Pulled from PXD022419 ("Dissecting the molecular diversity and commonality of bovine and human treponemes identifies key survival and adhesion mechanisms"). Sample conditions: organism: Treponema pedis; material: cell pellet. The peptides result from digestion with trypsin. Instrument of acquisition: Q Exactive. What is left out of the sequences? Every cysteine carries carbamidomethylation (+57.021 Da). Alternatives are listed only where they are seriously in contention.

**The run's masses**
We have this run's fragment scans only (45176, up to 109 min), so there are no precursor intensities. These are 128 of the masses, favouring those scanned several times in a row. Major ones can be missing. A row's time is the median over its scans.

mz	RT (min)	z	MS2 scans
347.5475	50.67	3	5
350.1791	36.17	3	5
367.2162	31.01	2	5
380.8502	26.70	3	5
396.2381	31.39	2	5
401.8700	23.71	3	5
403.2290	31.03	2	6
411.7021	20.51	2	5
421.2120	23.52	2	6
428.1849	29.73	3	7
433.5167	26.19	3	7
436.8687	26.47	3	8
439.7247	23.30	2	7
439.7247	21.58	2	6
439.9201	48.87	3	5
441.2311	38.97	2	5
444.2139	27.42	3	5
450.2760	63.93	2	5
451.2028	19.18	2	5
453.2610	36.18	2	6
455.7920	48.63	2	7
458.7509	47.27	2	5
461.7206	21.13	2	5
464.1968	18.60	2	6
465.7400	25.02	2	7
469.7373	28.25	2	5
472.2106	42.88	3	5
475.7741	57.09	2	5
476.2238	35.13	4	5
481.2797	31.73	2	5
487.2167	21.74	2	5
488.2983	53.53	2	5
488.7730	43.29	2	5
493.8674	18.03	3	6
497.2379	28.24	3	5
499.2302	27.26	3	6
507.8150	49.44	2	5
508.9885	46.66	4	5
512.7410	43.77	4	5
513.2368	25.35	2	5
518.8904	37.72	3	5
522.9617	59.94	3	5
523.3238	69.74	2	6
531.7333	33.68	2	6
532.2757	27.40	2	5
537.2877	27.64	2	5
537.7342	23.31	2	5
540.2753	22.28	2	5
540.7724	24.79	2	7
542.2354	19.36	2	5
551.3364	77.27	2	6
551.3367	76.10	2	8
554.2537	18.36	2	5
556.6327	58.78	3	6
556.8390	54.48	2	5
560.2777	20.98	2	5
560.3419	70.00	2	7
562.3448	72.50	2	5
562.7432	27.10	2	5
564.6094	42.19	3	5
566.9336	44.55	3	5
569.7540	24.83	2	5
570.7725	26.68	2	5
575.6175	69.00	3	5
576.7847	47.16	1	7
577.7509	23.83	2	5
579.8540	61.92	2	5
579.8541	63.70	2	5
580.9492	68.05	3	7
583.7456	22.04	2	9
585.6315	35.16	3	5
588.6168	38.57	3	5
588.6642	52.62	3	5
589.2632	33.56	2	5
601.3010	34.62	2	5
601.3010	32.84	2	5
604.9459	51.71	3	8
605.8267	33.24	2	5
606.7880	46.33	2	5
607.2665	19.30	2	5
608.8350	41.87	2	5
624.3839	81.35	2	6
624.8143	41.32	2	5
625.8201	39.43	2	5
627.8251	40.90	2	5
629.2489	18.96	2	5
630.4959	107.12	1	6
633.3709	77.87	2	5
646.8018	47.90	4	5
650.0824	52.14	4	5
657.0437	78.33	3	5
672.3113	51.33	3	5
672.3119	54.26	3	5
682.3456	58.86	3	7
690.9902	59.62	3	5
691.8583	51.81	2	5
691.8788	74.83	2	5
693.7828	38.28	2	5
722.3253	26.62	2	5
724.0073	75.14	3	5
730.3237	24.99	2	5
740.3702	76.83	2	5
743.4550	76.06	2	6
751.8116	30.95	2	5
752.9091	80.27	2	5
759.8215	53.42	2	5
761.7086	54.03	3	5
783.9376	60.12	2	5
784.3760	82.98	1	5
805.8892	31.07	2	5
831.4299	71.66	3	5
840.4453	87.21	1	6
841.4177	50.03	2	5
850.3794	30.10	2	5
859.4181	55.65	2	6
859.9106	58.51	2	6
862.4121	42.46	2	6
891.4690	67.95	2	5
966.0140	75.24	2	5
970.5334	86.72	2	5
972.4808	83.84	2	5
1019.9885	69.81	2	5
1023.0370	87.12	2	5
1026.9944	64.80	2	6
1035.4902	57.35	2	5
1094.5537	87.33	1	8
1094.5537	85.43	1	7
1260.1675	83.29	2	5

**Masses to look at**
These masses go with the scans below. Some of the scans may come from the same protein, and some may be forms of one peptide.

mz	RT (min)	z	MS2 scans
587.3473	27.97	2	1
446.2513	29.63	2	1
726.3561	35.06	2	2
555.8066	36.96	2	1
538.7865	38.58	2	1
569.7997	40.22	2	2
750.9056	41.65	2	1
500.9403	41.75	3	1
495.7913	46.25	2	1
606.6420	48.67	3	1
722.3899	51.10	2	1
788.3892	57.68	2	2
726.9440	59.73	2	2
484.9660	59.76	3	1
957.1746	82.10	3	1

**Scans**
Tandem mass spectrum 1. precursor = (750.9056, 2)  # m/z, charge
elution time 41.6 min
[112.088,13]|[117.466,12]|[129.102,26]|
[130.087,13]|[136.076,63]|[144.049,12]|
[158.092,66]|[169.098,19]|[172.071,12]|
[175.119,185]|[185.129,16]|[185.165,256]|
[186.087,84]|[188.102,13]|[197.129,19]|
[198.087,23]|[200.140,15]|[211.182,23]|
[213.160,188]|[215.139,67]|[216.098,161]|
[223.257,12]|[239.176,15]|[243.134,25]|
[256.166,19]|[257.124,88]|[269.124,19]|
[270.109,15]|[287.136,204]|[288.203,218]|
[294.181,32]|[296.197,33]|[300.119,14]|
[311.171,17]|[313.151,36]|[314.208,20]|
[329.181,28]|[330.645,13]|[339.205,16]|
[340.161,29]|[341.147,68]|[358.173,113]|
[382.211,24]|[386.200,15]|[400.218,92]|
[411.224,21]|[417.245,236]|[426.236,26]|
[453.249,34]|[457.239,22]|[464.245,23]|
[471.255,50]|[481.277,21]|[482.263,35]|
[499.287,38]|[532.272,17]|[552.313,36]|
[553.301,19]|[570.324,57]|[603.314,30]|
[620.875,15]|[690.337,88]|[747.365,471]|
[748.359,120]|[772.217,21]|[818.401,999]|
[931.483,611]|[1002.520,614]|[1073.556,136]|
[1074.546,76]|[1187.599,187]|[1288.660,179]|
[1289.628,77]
Fragment assignments:
mz,ion
818.401,y8
1002.520,y10
931.483,y9
747.365,y7
185.165,a2
417.245,y3
288.203,y2
287.136,internal TNA
213.160,b2
1187.599,y12
175.119,y1
1288.660,y13
216.098,internal TN
1073.556,y11
358.173,internal TNAA
400.218,y3-NH3
257.124,internal NAA
690.337,y6
186.087,internal NA
215.139,internal LT
158.092,y1-NH3
570.324,b6
499.287,b5
552.313,b6-H2O
482.263,b5-NH3
296.197,b3-H2O
603.314,y5
329.181,internal LTN
243.134,internal EL
198.087,internal TN-H2O
457.239,y9-H2O 2+
411.224,b4-NH3
481.277,b5-H2O
314.208,b3
256.166,internal AAI
553.301,b6-NH3
197.129,internal LT-H2O
269.124,internal TNA-H2O
532.272,y4
311.171,internal LTN-H2O
185.129,internal AI
112.088,R-NH3 immonium
188.102,internal TN-CO
Possible sequences:
#1 VLTNAAIAGSADELR (confidence 99%)

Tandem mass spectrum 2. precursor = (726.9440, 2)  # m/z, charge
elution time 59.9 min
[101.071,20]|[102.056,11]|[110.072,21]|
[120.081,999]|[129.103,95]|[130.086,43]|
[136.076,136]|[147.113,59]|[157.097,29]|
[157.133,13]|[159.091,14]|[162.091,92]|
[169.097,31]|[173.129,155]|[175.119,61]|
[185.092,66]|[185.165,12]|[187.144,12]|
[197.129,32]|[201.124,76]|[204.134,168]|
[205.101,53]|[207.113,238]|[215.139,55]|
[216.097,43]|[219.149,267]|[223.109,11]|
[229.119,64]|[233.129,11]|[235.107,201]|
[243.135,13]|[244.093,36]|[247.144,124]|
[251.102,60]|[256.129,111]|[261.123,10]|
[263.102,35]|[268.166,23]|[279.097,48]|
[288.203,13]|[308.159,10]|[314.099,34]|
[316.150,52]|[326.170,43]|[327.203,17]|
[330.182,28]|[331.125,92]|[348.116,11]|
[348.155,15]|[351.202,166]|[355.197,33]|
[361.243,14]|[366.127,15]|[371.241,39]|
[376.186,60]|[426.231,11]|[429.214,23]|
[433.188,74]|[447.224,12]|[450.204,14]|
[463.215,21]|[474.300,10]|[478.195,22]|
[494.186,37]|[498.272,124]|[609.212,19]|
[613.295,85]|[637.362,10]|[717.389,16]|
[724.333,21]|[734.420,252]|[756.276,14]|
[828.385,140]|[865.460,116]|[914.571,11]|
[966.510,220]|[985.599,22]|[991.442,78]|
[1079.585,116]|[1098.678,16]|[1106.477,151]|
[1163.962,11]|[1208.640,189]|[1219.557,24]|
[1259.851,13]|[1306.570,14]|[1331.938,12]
Fragment assignments:
mz,ion
256.129,b3
129.103,y1-H2O
185.092,b2
147.113,y1
130.086,y1-NH3
355.197,b4
157.097,a2
985.599,y10
327.203,a4
1098.678,y11
361.243,y3
914.571,y9
Possible sequences:
#1 SPAVLAAINGVVTIK (confidence 90%)
Looks chimeric with: FSIDYSQDFFGK [z=2] - y2 204.134, b2 235.107, y3 351.202, b4 463.215, y4 498.272, y5 613.295, y7 828.385, y9 1106.477, y10 1219.557

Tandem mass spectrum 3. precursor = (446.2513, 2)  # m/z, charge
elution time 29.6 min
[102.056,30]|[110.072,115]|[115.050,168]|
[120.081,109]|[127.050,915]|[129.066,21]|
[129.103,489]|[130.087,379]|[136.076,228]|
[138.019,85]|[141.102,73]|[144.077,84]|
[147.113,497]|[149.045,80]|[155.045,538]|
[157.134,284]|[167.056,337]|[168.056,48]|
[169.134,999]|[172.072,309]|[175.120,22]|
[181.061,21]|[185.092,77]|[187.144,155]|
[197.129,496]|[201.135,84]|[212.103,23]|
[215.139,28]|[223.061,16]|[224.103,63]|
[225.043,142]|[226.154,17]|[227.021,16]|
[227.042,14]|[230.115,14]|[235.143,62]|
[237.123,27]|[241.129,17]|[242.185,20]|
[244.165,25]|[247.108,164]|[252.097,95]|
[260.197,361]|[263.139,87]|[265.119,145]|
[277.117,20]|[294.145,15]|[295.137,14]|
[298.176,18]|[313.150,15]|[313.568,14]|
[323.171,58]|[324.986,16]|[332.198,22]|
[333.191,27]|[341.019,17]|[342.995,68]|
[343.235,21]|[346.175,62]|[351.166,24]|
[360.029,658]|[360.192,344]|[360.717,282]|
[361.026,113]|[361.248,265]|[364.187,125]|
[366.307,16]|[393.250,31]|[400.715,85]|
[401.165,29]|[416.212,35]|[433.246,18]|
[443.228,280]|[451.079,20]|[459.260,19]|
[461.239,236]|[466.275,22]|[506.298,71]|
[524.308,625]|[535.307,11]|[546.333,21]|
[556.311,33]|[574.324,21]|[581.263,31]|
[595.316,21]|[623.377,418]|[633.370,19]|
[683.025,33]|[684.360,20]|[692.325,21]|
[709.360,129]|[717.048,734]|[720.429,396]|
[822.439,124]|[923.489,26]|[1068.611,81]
Fragment assignments:
mz,ion
524.308,y4
155.045,b2-NH3
147.113,y1
129.103,y1-H2O
623.377,y5
720.429,y6
130.087,y1-NH3
260.197,y2
360.192,internal PVY
172.072,b2
360.717,y6 2+
361.248,y3
461.239,internal PVYT
136.076,Y immonium
364.187,internal VYT
252.097,b3-NH3
144.077,a2
506.298,y4-H2O
346.175,internal VYT-H2O
351.166,b4-NH3
574.324,internal PVYTL
343.235,y3-H2O
242.185,y2-H2O
241.129,a3
Possible sequences:
#1 GNPVYTLK (confidence 99%)

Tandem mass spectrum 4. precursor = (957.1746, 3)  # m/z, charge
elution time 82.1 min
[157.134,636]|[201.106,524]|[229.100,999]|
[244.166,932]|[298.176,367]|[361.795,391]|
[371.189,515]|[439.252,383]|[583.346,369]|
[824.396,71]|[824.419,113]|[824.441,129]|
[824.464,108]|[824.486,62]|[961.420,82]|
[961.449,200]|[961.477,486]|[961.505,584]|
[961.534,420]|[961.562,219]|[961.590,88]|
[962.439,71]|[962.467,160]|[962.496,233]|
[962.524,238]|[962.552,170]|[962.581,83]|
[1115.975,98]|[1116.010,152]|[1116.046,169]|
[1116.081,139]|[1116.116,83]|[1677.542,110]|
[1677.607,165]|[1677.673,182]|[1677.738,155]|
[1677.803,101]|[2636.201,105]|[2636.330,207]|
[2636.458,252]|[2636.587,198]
Fragment assignments: none made
Possible sequences: unidentified

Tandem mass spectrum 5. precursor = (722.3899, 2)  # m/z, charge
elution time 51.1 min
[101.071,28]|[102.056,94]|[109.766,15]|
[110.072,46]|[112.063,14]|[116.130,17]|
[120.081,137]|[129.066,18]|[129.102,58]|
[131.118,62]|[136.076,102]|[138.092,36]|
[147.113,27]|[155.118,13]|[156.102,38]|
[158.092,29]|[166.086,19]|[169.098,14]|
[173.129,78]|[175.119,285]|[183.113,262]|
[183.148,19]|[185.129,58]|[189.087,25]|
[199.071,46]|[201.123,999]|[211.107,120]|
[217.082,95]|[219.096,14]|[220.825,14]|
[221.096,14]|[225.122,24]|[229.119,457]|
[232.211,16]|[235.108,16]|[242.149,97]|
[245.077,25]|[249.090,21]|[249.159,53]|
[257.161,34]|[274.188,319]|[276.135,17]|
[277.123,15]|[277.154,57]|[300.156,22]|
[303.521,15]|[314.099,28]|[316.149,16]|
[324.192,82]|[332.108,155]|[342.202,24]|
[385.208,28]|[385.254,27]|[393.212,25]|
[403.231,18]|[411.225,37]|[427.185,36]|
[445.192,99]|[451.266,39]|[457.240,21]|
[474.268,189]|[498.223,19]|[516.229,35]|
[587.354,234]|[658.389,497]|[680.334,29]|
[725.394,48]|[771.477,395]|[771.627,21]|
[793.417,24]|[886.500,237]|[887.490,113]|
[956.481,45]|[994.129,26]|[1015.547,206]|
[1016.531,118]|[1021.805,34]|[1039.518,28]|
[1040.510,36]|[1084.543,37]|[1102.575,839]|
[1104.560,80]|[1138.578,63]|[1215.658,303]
Fragment assignments:
mz,ion
201.123,a2
1102.575,y10
658.389,y6
229.119,b2
771.477,y7
274.188,y2
1215.658,y11
175.119,y1
886.500,y8
587.354,y5
1015.547,y9
474.268,y4
332.108,internal SED
211.107,b2-H2O
445.192,internal LSED
217.082,internal SE
102.056,a1
324.192,b3-H2O
185.129,internal IA
199.071,internal SE-H2O
411.225,b4-H2O
257.161,y2-NH3
158.092,y1-NH3
385.208,internal AIAE
314.099,internal SED-H2O
189.087,internal SE-CO
245.077,internal ED
342.202,b3
300.156,internal DIA
457.240,y4-NH3
403.231,y3
Possible sequences:
#1 EVLSEDIAIAEVR (confidence 99%)

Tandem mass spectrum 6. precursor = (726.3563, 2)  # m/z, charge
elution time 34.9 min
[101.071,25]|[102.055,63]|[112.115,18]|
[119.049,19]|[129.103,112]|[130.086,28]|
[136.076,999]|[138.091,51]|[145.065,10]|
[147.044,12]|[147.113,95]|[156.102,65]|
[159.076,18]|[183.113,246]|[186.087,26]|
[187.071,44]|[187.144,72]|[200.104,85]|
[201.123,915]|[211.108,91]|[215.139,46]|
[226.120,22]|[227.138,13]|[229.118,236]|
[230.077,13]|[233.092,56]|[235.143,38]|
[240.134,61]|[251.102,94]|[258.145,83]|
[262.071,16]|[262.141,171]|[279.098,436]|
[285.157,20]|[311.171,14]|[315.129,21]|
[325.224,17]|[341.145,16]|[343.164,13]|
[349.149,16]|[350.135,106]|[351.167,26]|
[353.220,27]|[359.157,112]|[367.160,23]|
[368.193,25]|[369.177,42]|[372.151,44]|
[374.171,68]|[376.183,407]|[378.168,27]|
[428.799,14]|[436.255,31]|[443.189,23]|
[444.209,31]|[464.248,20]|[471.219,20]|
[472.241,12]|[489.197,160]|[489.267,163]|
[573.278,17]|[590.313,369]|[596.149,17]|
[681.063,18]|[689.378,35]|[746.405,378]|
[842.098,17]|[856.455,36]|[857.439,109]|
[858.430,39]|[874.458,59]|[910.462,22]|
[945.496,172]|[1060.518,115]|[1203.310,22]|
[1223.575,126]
Fragment assignments:
mz,ion
136.076,Y immonium
201.123,a2
279.098,internal YD
376.183,y3
746.405,y7
590.313,y5
229.118,b2
945.496,y9
262.141,y2
489.267,y4
489.197,b4-H2O
1223.575,y11
1060.518,y10
129.103,y1-H2O
359.157,y3-NH3
857.439,y8-NH3
350.135,internal YDA
147.113,y1
251.102,internal YD-CO
211.108,b2-H2O
200.104,internal AQ
258.145,internal GVT
187.144,internal TI-CO
374.171,b3-H2O
102.055,a1
240.134,internal GVT-H2O
874.458,y8
215.139,internal TI
372.151,internal DAQG
187.071,internal DA
856.455,y8-H2O
689.378,y6
444.209,internal TIND
130.086,y1-NH3
378.168,internal VYD
186.087,internal QG
101.071,Q immonium
315.129,internal DAQ
285.157,internal QGV
464.248,y9-H2O 2+
159.076,internal DA-CO
573.278,y5-NH3
230.077,internal ND
472.241,y4-NH3
Possible sequences:
#1 EVYDAQGVTINDK (confidence 99%)

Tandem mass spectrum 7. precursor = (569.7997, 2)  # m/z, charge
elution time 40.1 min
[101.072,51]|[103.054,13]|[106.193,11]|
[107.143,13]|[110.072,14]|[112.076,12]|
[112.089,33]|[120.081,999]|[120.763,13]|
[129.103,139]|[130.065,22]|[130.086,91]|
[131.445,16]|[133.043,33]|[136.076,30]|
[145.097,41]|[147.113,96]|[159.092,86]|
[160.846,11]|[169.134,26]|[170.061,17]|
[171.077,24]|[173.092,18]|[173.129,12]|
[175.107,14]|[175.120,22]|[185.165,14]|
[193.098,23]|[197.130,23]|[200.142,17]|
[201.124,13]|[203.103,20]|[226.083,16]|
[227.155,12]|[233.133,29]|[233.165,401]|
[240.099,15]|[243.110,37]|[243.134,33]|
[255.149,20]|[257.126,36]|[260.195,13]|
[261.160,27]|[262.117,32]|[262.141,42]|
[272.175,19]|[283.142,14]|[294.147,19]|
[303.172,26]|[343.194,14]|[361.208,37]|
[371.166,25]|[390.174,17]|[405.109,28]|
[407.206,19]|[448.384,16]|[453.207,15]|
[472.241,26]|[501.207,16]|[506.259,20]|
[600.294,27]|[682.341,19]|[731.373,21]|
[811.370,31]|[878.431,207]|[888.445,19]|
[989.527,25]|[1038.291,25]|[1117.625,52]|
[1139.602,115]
Fragment assignments:
mz,ion
120.081,F immonium
233.165,a2
878.431,y7
129.103,y1-H2O
147.113,y1
130.086,y1-NH3
101.072,Q immonium
262.141,y2
361.208,y3
243.110,internal NQ
257.126,internal QQ
600.294,y5-NH3
261.160,b2
472.241,y4-NH3
371.166,internal NQQ
731.373,y6
343.194,y3-H2O
Possible sequences:
#1 FIFNQQVDK (confidence 95%)

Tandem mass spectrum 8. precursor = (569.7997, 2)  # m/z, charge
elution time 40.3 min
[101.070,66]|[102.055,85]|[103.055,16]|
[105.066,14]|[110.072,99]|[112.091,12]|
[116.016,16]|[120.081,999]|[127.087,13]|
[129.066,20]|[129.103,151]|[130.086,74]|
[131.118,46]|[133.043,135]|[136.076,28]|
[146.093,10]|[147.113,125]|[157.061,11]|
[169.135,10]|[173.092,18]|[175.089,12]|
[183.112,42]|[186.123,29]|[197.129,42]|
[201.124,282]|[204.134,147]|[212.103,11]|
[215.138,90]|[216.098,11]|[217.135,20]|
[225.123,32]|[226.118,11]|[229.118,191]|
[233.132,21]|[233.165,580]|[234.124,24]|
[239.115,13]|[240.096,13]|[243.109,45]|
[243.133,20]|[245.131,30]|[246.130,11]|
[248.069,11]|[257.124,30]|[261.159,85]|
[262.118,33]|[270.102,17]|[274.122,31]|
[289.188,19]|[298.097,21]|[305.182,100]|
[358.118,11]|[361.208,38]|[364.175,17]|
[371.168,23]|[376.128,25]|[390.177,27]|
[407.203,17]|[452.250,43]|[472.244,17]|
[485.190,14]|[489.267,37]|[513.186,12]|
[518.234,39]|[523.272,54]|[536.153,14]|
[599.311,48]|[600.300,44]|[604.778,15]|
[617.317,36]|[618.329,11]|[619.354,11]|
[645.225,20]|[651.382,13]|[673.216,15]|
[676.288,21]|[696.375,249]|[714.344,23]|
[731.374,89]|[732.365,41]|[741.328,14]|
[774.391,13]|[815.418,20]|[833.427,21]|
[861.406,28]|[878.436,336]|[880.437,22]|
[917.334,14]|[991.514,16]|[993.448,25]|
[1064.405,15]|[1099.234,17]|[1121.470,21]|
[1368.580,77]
The same precursor as scan 7 and at about the same time. The peaks in common include scan 7's b2, y1, y3, y6 and y7.
Fragment assignments:
mz,ion
120.081,F immonium
233.165,a2
878.436,y7
129.103,y1-H2O
147.113,y1
731.374,y6
261.159,b2
130.086,y1-NH3
101.070,Q immonium
599.311,y5-H2O
243.109,internal NQ
600.300,y5-NH3
518.234,internal FNQQ
361.208,y3
489.267,y4
617.317,y5
262.118,internal FN
257.124,internal QQ
861.406,y7-NH3
390.177,internal FNQ
234.124,internal FN-CO
714.344,y6-NH3
371.168,internal NQQ
472.244,y4-NH3
991.514,y8
Possible sequences:
#1 FIFNQQVDK (confidence 99%)
Looks chimeric with: VEICSQCHPFFTGK [z=3] - y2 204.134, b2 229.118, y3 305.182, y4 452.250, y6 696.375, y7 833.427, y11 1368.580

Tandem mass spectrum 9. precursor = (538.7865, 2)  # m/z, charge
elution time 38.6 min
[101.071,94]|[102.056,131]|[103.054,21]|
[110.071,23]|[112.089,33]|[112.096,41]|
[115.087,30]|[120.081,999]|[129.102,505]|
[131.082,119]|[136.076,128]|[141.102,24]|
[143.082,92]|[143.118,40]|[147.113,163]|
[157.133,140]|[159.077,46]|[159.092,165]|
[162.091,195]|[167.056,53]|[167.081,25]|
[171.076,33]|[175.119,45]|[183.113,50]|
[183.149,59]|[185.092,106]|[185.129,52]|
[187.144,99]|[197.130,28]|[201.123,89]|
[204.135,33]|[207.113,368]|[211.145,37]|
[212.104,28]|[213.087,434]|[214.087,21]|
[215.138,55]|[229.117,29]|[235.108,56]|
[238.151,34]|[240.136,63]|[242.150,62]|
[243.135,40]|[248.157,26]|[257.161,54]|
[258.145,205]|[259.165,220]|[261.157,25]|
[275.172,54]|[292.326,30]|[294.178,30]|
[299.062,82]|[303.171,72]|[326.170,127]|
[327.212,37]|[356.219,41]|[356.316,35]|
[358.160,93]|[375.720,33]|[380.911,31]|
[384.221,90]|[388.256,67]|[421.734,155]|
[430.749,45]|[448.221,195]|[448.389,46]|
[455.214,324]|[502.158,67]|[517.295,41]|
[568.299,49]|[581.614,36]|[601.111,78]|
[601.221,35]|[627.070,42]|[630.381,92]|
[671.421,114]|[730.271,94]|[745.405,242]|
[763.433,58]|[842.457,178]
Fragment assignments:
mz,ion
120.081,F immonium
129.102,y1-H2O
207.113,a2
455.214,internal PDIE
745.405,y6
258.145,y2-NH3
842.457,y7
147.113,y1
421.734,y7 2+
102.056,E immonium
326.170,internal PDI
101.071,Q immonium
358.160,internal DIE
630.381,y5
388.256,y3
235.108,b2
257.161,y2-H2O
275.172,y2
568.299,internal PDIEI
356.219,internal IEI
517.295,y4
Possible sequences:
#1 FSPDIEIQK (confidence 99%)

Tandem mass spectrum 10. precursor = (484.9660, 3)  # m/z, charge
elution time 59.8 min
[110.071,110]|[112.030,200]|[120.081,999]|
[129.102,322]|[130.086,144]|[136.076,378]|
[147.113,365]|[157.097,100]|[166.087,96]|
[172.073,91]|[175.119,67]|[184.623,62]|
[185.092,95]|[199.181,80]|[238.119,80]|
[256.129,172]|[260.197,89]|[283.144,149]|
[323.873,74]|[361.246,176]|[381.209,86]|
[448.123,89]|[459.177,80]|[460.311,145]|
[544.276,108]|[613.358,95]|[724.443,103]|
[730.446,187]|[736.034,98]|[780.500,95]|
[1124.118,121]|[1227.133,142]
The same neutral mass as scan 2, at another charge and at about the same time. Recurring here: that scan's b2, b3, y1 and y3.
Fragment assignments:
mz,ion
147.113,y1
129.102,y1-H2O
730.446,y7
361.246,y3
256.129,b3
460.311,y4
130.086,y1-NH3
157.097,a2
185.092,b2
260.197,y2
238.119,b3-H2O
Possible sequences:
#1 SPAVLAAINGVVTIK (confidence 99%)

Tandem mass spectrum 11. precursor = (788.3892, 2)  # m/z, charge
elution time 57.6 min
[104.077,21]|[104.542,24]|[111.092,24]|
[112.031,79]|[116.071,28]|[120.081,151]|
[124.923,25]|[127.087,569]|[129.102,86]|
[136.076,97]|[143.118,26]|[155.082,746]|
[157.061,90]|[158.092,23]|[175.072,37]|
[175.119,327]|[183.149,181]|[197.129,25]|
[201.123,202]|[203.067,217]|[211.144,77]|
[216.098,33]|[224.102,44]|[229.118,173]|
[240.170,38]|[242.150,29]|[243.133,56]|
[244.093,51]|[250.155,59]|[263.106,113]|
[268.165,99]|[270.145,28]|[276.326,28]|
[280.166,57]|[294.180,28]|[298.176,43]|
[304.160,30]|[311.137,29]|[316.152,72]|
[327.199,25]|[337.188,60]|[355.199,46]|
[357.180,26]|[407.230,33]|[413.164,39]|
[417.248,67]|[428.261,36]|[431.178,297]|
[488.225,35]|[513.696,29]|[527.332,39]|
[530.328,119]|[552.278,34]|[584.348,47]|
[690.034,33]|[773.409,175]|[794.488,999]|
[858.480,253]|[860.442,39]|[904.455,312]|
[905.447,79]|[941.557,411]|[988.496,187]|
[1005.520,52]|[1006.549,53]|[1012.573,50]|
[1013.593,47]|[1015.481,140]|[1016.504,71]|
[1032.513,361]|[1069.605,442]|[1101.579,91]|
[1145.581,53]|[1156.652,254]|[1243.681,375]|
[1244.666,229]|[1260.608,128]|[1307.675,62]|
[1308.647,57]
Fragment assignments:
mz,ion
1032.513,y8
175.119,y1
904.455,y7
431.178,b4
203.067,b2
773.409,y6
1015.481,y8-NH3
1260.608,y10
530.328,y4
316.152,b3
417.248,y3
1145.581,y9
413.164,b4-H2O
175.072,a2
304.160,y2
357.180,internal DIQ
158.092,y1-NH3
Possible sequences:
#1 SDLDIQMNEILER (confidence 99%)

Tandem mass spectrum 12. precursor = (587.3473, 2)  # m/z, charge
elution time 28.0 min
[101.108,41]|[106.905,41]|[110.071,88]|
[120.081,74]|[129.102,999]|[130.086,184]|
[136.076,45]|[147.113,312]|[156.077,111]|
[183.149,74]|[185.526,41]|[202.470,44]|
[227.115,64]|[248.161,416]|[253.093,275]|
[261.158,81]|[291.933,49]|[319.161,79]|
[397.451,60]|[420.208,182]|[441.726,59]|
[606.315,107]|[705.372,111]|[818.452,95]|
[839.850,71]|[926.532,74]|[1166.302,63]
Fragment assignments:
mz,ion
129.102,y1-H2O
248.161,y2
147.113,y1
130.086,y1-NH3
420.208,y4
705.372,y7
606.315,y6
818.452,y8
926.532,b9
101.108,a1
Possible sequences:
#1 KVQIVSVGDTK (confidence 99%)

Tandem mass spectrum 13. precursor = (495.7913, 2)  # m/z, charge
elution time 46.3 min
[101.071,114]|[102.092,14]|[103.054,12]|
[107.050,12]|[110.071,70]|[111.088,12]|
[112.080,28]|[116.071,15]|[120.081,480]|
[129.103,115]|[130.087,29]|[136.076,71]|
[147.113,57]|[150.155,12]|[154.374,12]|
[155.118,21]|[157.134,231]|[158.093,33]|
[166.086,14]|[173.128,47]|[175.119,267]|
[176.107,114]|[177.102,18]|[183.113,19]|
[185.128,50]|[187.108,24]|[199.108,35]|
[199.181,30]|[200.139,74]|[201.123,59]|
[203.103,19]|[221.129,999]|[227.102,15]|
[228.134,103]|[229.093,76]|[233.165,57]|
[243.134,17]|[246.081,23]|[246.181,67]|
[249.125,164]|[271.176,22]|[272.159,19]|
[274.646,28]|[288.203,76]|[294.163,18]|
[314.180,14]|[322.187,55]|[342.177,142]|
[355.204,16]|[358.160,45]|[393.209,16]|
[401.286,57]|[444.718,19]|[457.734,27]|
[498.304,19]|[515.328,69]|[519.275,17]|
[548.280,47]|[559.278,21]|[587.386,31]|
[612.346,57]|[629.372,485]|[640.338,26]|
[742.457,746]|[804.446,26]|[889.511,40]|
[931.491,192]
Fragment assignments:
mz,ion
221.129,a2
742.457,y6
629.372,y5
120.081,F immonium
175.119,y1
249.125,b2
342.177,internal INN
228.134,internal IN
288.203,y2
229.093,internal NN
200.139,internal IN-CO
515.328,y4
401.286,y3
612.346,y5-NH3
158.093,y1-NH3
271.176,y2-NH3
498.304,y4-NH3
Possible sequences:
#1 TFINNIIR (confidence 99%)

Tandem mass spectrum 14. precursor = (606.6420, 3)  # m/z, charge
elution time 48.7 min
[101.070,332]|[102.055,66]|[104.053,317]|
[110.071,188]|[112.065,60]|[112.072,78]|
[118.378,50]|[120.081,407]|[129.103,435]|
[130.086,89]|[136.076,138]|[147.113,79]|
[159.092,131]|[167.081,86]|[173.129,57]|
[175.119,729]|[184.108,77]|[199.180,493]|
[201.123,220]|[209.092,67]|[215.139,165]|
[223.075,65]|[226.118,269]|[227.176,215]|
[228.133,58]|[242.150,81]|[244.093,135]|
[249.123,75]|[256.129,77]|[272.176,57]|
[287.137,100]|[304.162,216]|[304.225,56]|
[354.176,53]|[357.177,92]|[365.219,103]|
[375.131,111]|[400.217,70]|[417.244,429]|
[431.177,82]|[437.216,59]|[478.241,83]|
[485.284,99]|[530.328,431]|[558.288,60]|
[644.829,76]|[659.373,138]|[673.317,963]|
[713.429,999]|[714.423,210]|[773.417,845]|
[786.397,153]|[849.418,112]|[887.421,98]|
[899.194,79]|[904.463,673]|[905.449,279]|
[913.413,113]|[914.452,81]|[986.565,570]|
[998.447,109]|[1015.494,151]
Compared with scan 11, this peptide measures about 242.14 Da heavier. The peaks in common include that scan's y1, y2, y3, y4, y6 and y7. Shifted by that mass: scan 11's b3 to 558.288 (b5 here), b4 to 673.317 (b6 here).
Fragment assignments:
mz,ion
673.317,b6
773.417,y6
175.119,y1
904.463,y7
199.180,internal IL-CO
530.328,y4
417.244,y3
101.070,Q immonium
104.053,M immonium
226.118,b2-NH3
304.162,y2
227.176,internal IL
786.397,b7
1015.494,y8-NH3
659.373,y5
244.093,internal NE
375.131,internal MNE
287.137,y2-NH3
887.421,y7-NH3
357.177,internal DIQ
431.177,internal SDLD
242.150,internal IQ
914.452,b8
400.217,y3-NH3
102.055,E immonium
558.288,b5
Possible sequences:
#1 NKSDLDIQMNEILER (confidence 98%)

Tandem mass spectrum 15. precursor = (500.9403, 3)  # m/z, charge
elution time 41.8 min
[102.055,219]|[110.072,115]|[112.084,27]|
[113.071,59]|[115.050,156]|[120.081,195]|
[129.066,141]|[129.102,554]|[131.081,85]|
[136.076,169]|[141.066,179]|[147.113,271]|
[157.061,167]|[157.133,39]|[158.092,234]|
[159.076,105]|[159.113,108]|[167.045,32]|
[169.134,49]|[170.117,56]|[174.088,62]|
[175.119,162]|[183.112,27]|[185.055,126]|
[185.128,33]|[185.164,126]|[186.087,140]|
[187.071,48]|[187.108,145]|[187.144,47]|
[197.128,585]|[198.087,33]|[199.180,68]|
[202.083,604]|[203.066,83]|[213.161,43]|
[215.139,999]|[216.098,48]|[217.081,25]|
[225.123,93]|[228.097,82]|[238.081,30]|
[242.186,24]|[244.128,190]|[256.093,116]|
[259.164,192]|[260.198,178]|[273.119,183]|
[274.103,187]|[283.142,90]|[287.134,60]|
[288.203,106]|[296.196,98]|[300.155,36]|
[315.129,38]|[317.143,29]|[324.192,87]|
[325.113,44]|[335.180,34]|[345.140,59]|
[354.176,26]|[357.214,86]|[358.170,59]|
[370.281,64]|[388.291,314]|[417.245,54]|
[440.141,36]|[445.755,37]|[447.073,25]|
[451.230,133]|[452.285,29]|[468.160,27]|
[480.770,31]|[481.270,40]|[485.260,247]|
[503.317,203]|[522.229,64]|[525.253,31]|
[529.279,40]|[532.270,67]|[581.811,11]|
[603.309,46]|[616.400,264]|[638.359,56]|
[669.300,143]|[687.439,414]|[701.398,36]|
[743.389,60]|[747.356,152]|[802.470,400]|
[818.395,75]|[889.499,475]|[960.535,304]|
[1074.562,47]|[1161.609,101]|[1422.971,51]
Same neutral mass as scan 1, in a different charge state and at about the same time. Recurring here: that scan's b2, y1, y2, y3, y4, y5, y7 and y8.
Fragment assignments:
mz,ion
158.092,y1-NH3
102.055,E immonium
175.119,y1
747.356,y7
185.164,a2
288.203,y2
296.196,b3-H2O
818.395,y8
532.270,y4
417.245,y3
603.309,y5
213.161,b2
481.270,b5-H2O
Possible sequences:
#1 VLTNAAIAGSADELR (confidence 90%)
Looks chimeric with: ELVSNASDALDKLK [z=3] - y1 147.113, y2 260.198, y3 388.291, y4 503.317, y5 616.400, y6 687.439, y7 802.470, y8 889.499, y9 960.535, y11 1161.609

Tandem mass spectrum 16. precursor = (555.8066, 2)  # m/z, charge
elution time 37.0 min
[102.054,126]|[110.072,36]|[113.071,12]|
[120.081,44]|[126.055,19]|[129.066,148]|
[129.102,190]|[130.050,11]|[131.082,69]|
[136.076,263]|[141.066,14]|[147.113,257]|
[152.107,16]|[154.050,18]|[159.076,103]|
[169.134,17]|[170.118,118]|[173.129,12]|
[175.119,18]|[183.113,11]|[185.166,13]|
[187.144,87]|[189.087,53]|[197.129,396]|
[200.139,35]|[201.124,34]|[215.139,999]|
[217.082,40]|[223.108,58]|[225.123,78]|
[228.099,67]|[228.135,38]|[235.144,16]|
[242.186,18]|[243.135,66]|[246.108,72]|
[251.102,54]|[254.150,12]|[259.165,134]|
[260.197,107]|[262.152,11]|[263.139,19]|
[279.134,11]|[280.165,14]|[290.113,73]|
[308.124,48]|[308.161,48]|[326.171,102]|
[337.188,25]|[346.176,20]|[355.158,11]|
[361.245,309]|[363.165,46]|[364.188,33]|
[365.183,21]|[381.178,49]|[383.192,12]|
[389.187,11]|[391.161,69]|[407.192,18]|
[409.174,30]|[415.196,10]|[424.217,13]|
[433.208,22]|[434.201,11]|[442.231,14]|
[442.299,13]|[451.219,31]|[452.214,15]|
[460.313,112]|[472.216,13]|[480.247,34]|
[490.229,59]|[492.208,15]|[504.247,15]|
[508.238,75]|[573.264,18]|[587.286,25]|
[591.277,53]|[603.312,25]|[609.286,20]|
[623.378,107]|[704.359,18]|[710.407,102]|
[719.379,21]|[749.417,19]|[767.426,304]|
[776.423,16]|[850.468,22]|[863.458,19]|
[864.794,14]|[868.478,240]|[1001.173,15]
Fragment assignments:
mz,ion
215.139,a2
361.245,y3
767.426,y7
136.076,Y immonium
147.113,y1
868.478,y8
129.102,y1-H2O
102.054,a1
460.313,y4
623.378,y5
260.197,y2
159.076,internal TG
326.171,b3-H2O
710.407,y6
225.123,b2-H2O
290.113,internal GSY-H2O
246.108,internal TGS
131.082,internal TG-CO
228.099,internal TGS-H2O
243.135,b2
223.108,internal SY-CO
251.102,internal SY
308.124,internal GSY
201.124,internal VT
364.188,internal YVT
451.219,internal SYVT
409.174,internal TGSY
850.468,y8-H2O
346.176,internal YVT-H2O
749.417,y7-H2O
263.139,internal YV
242.186,y2-H2O
407.192,internal GSYV
235.144,internal YV-CO
141.066,internal TG-H2O
442.299,y4-H2O
173.129,internal VT-CO
383.192,b4-H2O
183.113,internal VT-H2O
Possible sequences:
#1 EITGSYVTLK (confidence 99%)

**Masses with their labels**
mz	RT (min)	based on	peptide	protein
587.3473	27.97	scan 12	KVQIVSVGDTK	rpoC
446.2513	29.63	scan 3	GNPVYTLK	rpoC
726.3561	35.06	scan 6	EVYDAQGVTINDK	rpoC
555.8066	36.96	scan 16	EITGSYVTLK	rpoC
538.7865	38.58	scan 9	FSPDIEIQK	Alpha/beta fold family hydrolase (S5ZXF2)
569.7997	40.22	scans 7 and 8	FIFNQQVDK	rpoC
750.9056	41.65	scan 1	VLTNAAIAGSADELR	rpoC
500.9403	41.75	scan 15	VLTNAAIAGSADELR	rpoC
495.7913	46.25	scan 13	TFINNIIR	Alpha/beta fold family hydrolase (S5ZXF2)
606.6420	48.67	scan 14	NKSDLDIQMNEILER	rpoC
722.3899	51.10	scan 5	EVLSEDIAIAEVR	rpoC
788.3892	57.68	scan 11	SDLDIQMNEILER	rpoC
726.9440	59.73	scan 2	SPAVLAAINGVVTIK	rpoC
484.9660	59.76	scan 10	SPAVLAAINGVVTIK	rpoC
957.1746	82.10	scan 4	unassigned	-

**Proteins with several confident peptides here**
- Scans 1, 2, 3, 5, 6, 7, 8, 10, 11, 12, 14, 15 and 16: 10 peptides of DNA-directed RNA polymerase subunit beta' (rpoC, S5ZS96, Treponema pedis). These scans cover residues 930-939, 979-986, 990-1002, 1161-1175, 1248-1260, 1272-1291, 1340-1354 and 1384-1398 of its 1424 residues.
- Scans 9 and 13: 2 peptides of Alpha/beta fold family hydrolase (TPE_0182, S5ZXF2, Treponema pedis). These scans cover residues 228-236 and 302-309 of its 313 residues.